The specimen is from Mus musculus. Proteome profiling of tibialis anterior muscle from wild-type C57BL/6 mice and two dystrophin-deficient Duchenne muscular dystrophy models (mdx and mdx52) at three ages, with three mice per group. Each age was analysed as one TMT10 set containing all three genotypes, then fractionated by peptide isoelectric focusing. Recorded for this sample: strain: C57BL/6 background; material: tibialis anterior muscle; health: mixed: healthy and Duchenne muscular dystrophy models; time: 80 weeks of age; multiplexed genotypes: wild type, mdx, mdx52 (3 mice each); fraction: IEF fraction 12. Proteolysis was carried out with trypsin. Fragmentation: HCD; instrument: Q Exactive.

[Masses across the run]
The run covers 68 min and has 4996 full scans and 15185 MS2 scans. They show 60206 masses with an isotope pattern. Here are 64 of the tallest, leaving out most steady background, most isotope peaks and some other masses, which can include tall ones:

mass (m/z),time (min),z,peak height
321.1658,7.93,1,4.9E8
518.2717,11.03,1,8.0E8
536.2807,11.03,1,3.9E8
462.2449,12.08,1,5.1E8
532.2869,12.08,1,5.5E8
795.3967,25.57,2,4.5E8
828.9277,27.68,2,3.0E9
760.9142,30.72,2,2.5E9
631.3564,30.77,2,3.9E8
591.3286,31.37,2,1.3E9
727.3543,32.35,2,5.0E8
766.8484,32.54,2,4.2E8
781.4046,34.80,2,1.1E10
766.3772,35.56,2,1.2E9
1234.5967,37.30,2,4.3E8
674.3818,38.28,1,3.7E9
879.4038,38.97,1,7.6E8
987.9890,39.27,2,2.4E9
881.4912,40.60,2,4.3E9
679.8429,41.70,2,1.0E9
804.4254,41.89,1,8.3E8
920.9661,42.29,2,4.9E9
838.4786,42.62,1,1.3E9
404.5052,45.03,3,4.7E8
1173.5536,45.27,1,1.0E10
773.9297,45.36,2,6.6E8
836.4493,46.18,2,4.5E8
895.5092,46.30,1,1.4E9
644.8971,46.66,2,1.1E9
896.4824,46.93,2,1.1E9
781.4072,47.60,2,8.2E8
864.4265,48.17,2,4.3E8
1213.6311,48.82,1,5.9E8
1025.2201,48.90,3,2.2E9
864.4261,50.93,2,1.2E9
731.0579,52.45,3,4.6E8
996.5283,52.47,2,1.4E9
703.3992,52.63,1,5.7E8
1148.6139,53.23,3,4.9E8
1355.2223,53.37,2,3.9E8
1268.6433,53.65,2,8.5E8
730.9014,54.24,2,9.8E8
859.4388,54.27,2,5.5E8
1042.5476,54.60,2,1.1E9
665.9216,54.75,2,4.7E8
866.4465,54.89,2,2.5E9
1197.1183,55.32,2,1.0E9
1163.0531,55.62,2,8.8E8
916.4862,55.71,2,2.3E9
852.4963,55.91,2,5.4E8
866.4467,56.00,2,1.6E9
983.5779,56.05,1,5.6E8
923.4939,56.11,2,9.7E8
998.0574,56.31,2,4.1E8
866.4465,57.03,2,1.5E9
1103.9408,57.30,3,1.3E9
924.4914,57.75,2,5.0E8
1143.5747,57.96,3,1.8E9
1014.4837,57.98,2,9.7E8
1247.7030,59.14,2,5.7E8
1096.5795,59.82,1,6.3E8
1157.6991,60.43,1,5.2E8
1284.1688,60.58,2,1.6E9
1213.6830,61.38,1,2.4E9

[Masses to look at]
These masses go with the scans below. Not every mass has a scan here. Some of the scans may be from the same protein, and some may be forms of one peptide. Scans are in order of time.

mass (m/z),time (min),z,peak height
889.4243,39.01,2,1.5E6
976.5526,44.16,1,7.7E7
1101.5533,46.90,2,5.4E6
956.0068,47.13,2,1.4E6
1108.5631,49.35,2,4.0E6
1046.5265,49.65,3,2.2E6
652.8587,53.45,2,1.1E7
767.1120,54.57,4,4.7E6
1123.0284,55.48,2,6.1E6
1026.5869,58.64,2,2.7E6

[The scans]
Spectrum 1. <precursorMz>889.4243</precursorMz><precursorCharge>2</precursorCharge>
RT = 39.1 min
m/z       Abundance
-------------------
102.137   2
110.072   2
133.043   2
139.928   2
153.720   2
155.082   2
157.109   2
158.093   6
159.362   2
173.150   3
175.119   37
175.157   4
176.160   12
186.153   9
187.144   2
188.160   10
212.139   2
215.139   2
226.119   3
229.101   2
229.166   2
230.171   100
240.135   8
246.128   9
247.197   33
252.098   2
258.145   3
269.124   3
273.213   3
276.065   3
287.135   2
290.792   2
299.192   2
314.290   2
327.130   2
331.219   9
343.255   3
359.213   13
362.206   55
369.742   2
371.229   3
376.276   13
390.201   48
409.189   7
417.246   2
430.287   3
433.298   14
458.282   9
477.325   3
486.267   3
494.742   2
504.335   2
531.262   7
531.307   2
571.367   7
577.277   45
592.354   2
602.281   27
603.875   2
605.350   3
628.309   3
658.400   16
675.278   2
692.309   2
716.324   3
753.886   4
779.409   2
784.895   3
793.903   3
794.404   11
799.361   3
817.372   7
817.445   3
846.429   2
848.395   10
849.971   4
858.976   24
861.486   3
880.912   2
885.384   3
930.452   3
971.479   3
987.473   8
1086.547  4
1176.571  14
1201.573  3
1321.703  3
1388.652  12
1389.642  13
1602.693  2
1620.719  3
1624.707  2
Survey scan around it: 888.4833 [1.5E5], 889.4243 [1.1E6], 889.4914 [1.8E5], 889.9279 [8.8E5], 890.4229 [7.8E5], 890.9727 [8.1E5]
Sequence: (+229.16)-C(+57.02)PDNTLGVDC(+57.02)IER
Estimated probability: 99%
Annotation: 133.043: imm. C(cam), 157.109: y_1-H2O, 158.093: y_1-NH3, 175.119: y_1, 230.171: whole tag, 287.135: y_2-NH3, 327.130: int. PDN, 362.206: a_1, 371.229: int. TLGV, 390.201: b_1, 417.246: y_3, 577.277: y_4, 602.281: b_3, 675.278: y_5-NH3, 692.309: y_5, 716.324: b_4, 799.361: b_5-H2O, 817.372: b_5, 848.395: y_7, 880.912: precursor-NH3++, 930.452: b_6, 987.473: b_7, 1086.547: b_8, 1176.571: y_10, 1201.573: b_9, 1388.652: y_12

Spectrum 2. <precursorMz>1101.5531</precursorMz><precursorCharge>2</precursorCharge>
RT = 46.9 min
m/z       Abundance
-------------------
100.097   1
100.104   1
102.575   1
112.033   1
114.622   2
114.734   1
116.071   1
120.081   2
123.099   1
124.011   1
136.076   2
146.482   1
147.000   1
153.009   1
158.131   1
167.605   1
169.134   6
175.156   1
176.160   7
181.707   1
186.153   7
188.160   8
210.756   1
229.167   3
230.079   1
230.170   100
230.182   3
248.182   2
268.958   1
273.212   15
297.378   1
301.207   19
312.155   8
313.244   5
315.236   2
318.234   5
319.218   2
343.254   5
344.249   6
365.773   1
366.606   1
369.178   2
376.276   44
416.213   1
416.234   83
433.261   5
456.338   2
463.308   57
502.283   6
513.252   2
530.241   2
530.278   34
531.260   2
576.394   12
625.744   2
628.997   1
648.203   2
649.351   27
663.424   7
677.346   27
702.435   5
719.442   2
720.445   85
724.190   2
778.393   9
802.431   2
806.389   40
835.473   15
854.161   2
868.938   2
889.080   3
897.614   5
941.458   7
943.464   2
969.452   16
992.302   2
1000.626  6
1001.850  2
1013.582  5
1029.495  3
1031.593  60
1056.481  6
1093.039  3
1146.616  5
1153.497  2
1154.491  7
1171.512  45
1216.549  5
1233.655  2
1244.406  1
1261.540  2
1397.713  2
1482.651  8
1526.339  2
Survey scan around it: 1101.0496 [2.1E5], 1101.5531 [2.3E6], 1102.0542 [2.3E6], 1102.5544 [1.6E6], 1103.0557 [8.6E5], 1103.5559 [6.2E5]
Sequence: (+229.16)-ADNFEYSDPVDGSISK(+229.16)
Estimated probability: 99%
Annotation: 120.081: imm. F, 136.076: imm. Y, 230.079: int. DN, 230.170: whole tag, 273.212: a_1, 301.207: b_1, 312.155: int. DPV, 369.178: int. PVDG, 376.276: y_1, 416.234: b_2, 463.308: y_2, 502.283: a_3, 513.252: b_3-NH3, 530.278: b_3, 576.394: y_3, 649.351: a_4, 663.424: y_4, 677.346: b_4, 702.435: y_5-H2O, 720.445: y_5, 778.393: a_5, 806.389: b_5, 835.473: y_6, 941.458: a_6, 969.452: b_6, 1013.582: y_8-H2O, 1031.593: y_8, 1056.481: b_7, 1093.039: precursor-NH3++, 1146.616: y_9, 1153.497: b_8-H2O, 1154.491: b_8-NH3, 1171.512: b_8, 1233.655: y_10, 1482.651: b_11

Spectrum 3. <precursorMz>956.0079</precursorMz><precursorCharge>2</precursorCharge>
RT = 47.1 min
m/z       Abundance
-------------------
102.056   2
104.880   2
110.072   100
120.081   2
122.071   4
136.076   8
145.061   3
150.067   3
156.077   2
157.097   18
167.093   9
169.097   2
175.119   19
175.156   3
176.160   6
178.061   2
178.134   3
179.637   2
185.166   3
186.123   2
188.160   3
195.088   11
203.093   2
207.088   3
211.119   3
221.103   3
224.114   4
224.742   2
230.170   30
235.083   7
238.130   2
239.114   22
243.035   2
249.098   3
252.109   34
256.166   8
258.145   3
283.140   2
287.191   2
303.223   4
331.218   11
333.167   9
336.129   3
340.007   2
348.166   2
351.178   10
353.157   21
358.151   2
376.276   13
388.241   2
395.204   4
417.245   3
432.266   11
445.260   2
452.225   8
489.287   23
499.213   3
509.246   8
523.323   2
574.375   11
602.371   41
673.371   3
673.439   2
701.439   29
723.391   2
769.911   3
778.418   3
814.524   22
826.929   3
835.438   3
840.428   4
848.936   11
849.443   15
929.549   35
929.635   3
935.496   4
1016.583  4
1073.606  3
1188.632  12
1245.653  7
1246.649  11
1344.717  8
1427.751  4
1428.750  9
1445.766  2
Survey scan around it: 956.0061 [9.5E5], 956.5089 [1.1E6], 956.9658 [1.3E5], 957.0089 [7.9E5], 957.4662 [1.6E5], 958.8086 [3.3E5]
Sequence: (+229.16)-TTGIVLDSGDGVTHNVP
Estimated probability: 99%
Annotation: 110.072: imm. H, 145.061: int. SG, 157.097: int. GV, 211.119: int. TH-CO, 221.103: int. TH-H2O, 224.114: int. HN-CO, 230.170: whole tag, 239.114: int. TH, 252.109: int. HN, 258.145: int. GVT, 303.223: a_1, 331.218: b_1, 351.178: int. HNV, 353.157: int. THN, 395.204: int. GVTH, 432.266: b_2, 452.225: int. VTHN, 489.287: b_3, 574.375: a_4, 602.371: b_4, 701.439: b_5, 814.524: b_6, 840.428: b_15-NH3++, 848.936: b_15++, 849.443: b_15++ isotope, 929.549: b_7, 1016.583: b_8, 1073.606: b_9, 1188.632: b_10, 1245.653: b_11, 1246.649: b_11 isotope, 1344.717: b_12, 1427.751: b_13-H2O, 1445.766: b_13

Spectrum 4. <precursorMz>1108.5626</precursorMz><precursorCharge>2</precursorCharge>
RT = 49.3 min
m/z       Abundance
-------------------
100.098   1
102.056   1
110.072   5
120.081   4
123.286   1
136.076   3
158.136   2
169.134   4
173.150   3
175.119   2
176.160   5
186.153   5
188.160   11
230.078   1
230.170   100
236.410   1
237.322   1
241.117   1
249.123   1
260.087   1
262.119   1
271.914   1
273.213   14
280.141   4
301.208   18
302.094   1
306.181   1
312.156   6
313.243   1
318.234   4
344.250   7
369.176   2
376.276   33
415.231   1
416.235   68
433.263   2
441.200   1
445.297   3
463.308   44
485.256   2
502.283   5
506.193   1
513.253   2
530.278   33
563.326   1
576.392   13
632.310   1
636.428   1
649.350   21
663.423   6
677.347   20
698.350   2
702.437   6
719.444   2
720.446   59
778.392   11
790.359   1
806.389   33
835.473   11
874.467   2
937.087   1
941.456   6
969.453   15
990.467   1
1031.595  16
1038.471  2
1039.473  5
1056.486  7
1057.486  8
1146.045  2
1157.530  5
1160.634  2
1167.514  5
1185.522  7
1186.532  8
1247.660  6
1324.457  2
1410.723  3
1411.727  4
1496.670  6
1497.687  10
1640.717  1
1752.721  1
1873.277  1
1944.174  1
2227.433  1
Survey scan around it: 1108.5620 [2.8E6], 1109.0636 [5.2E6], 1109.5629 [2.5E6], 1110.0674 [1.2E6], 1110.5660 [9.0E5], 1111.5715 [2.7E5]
Sequence: none found

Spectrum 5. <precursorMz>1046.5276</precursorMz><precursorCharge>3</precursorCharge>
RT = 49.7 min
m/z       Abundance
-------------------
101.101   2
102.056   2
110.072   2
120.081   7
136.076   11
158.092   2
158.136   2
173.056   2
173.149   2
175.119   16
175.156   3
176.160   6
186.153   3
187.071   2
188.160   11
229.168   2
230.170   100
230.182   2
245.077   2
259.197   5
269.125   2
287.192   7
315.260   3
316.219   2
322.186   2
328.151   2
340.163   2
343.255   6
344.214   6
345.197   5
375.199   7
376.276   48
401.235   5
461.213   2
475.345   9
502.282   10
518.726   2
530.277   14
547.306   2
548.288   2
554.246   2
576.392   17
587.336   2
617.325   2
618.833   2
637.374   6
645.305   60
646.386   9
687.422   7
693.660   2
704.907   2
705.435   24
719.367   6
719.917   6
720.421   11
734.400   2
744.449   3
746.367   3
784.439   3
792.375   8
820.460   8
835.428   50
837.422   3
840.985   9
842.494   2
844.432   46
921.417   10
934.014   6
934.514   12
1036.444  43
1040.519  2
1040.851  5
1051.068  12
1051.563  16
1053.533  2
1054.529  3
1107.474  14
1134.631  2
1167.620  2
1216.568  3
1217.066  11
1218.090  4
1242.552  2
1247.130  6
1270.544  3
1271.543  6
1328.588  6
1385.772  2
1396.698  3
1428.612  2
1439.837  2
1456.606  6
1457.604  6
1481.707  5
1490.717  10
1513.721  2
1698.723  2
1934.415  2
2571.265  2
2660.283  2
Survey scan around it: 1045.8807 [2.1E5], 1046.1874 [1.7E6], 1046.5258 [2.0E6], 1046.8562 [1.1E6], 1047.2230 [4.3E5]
Sequence: (+229.16)-GGGEDFEDAYGELEFK(+229.16)NDETVK(+229.16) at M+1
Estimated probability: 99%
Annotation: 102.056: imm. E, 120.081: imm. F, 136.076: imm. Y, 187.071: int. GE, 230.170: whole tag, 245.077: int. ED, 259.197: a_1, 287.192: b_1, 316.219: a_2, 344.214: b_2, 376.276: y_1, 401.235: b_3, 475.345: y_2, 502.282: a_4, 530.277: b_4, 576.392: y_3, 587.336: int. K(+229.16)ND, 637.374: y_7-H2O++, 645.305: b_5, 646.386: y_7++, 687.422: y_4-H2O, 705.435: y_4, 719.917: y_8++, 720.421: y_8++ isotope, 734.400: int. FK(+229.16)ND, 784.439: y_9++, 792.375: b_6, 820.460: y_5, 840.985: y_10++, 921.417: b_7, 934.014: y_12++, 934.514: y_6, 1036.444: b_8, 1040.519: precursor-NH3+++, 1040.851: precursor-NH3+++ isotope, 1051.068: y_14++, 1051.563: y_14++ isotope, 1107.474: b_9, 1216.568: b_18++, 1217.066: b_18++ isotope, 1242.552: a_10, 1270.544: b_10, 1271.543: b_10 isotope, 1428.612: a_12, 1456.606: b_12, 1457.604: b_12 isotope, 1698.723: b_14

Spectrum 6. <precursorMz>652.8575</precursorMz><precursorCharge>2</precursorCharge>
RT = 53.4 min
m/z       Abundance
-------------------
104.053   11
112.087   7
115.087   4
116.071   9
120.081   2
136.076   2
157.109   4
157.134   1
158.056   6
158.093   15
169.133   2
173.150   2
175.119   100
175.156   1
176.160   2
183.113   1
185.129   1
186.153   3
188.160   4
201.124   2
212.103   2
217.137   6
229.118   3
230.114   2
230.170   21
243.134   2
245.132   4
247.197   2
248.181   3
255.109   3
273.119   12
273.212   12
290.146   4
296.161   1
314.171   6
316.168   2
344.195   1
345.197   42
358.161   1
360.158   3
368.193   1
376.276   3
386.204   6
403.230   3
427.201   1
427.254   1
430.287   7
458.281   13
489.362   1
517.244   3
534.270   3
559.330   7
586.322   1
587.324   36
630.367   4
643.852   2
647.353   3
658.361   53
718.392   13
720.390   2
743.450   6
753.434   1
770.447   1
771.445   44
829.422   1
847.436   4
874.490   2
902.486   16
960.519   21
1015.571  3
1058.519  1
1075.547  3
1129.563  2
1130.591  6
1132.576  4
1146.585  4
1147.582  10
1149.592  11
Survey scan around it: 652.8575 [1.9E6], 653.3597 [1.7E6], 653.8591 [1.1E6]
Sequence: (+229.16)-DLEALMLDR
Estimated probability: 99%
Annotation: 104.053: imm. M, 112.087: imm. R-NH3, 157.109: y_1-H2O, 157.134: int. AL-CO, 158.093: y_1-NH3, 175.119: y_1, 185.129: int. AL, 201.124: int. LD-CO, 217.137: int. LM-CO, 229.118: int. LD, 230.170: whole tag, 243.134: int. LE, 245.132: int. LM, 273.119: y_2-NH3, 290.146: y_2, 296.161: int. LEA-H2O, 314.171: int. LEA, 316.168: int. ALM, 345.197: b_1, 360.158: int. MLD, 386.204: y_3-NH3, 403.230: y_3, 427.254: int. LEAL, 430.287: a_2, 458.281: b_2, 517.244: y_4-NH3, 534.270: y_4, 559.330: a_3, 587.324: b_3, 630.367: a_4, 643.852: precursor-H2O++, 647.353: y_5, 658.361: b_4, 718.392: y_6, 743.450: a_5, 753.434: b_5-H2O, 771.445: b_5, 829.422: y_7-H2O, 847.436: y_7, 874.490: a_6, 902.486: b_6, 960.519: y_8, 1015.571: b_7, 1130.591: b_8

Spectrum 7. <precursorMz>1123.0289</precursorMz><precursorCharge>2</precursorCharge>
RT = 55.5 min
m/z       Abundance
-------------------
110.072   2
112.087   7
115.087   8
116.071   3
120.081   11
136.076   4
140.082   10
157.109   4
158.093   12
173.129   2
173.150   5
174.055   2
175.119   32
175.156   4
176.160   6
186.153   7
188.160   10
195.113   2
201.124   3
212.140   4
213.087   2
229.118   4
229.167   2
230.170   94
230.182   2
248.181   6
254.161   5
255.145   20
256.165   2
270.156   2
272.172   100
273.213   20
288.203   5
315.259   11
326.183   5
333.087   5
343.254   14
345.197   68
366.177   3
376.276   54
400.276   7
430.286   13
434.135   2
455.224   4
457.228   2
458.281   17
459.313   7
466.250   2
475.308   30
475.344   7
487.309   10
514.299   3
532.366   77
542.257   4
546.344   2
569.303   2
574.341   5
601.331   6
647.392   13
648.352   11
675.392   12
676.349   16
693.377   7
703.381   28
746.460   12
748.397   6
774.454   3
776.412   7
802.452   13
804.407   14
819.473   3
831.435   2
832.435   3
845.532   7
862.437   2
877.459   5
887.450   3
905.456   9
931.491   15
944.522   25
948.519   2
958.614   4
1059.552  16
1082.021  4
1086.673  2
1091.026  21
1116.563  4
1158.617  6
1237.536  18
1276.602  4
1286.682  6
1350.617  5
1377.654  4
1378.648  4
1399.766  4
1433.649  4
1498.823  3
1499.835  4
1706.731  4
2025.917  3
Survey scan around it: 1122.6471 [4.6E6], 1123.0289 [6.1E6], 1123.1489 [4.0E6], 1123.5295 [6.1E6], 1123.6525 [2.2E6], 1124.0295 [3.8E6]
Sequence: (+229.16)-DLW(+31.99)QTC(+57.02)GDLM(+15.99)FSLEPR
Estimated probability: 90%
Annotation: 112.087: imm. R-NH3, 120.081: imm. F, 157.109: y_1-H2O, 158.093: y_1-NH3, 175.119: y_1, 230.170: whole tag, 254.161: y_2-H2O, 255.145: y_2-NH3, 272.172: y_2, 333.087: int. C(+57.02)GD, 345.197: b_1, 430.286: a_2, 434.135: int. TC(+57.02)GD, 458.281: b_2, 514.299: y_4, 601.331: y_5, 648.352: a_3, 676.349: b_3, 748.397: y_6, 776.412: a_4, 804.407: b_4, 831.435: y_7-CH4SO, 877.459: a_5, 887.450: b_5-H2O, 905.456: b_5, 944.522: y_8-CH4SO, 1059.552: y_9-CH4SO, 1091.026: precursor-CH4SO++, 1116.563: y_10-CH4SO, 1237.536: b_8, 1276.602: y_11-CH4SO, 1350.617: b_9, 1377.654: y_12-CH4SO, 1378.648: y_12-CH4SO isotope, 1433.649: b_10-CH4SO

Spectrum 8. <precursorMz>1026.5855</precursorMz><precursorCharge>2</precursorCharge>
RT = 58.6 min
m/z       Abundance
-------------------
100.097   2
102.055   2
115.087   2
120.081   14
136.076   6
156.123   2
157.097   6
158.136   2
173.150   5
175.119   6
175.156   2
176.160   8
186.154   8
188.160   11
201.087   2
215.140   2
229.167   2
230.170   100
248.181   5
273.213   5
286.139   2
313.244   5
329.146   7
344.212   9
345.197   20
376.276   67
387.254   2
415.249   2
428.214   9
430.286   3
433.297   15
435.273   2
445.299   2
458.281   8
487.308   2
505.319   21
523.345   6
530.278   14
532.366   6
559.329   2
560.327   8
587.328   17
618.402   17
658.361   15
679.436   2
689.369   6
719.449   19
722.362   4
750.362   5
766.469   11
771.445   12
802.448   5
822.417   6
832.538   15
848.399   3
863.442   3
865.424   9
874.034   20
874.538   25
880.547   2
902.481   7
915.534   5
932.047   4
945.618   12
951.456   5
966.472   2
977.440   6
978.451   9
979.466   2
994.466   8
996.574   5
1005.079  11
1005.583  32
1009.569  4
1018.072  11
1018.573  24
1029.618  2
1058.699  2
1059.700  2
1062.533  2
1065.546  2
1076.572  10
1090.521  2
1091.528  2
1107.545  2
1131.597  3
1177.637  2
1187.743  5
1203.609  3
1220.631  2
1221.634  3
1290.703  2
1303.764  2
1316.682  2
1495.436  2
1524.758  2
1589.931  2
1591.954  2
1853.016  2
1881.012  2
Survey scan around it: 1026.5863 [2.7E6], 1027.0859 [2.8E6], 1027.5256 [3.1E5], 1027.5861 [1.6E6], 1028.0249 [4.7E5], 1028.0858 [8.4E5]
Against scan 6, the neutral mass is about 747.46 Da heavier. Shared peaks include scan 6's b_1, b_2, b_3, b_4, b_5 and b_6.
Sequence: (+229.16)-DLEALMLDRSFVGK(+229.16)
Estimated probability: 99%
Annotation: 102.055: imm. E, 120.081: imm. F, 230.170: whole tag, 345.197: b_1, 376.276: y_1, 430.286: a_2, 433.297: y_2, 458.281: b_2, 532.366: y_3, 559.329: a_3, 587.328: b_3, 658.361: b_4, 679.436: y_4, 766.469: y_5, 771.445: b_5, 902.481: b_6, 1018.072: precursor-NH3++, 1018.573: precursor-NH3++ isotope

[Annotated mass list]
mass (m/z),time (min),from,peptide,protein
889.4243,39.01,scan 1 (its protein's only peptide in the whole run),(+229.16)-C(+57.02)PDNTLGVDC(+57.02)IER,Nid1 (rests on one peptide)
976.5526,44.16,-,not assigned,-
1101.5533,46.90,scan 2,(+229.16)-ADNFEYSDPVDGSISK(+229.16),Pgm1
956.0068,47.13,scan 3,(+229.16)-TTGIVLDSGDGVTHNVP,Acta1 (or a close relative)
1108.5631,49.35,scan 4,not assigned,-
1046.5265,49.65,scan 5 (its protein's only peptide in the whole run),(+229.16)-GGGEDFEDAYGELEFK(+229.16)NDETVK(+229.16) at M+1,Slc8a3 (or a close relative) (rests on one peptide)
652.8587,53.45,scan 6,(+229.16)-DLEALMLDR,Pgm1
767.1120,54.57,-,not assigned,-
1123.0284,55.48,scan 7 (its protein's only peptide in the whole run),(+229.16)-DLW(+31.99)QTC(+57.02)GDLM(+15.99)FSLEPR,Dpp3 (rests on one peptide)
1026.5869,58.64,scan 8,(+229.16)-DLEALMLDRSFVGK(+229.16),Pgm1

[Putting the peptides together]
- Scans 2, 6 and 8: 3 peptides of Phosphoglucomutase-1 (Pgm1, Q9D0F9). These scans cover residues 444-457 and 471-486 of its 562 residues.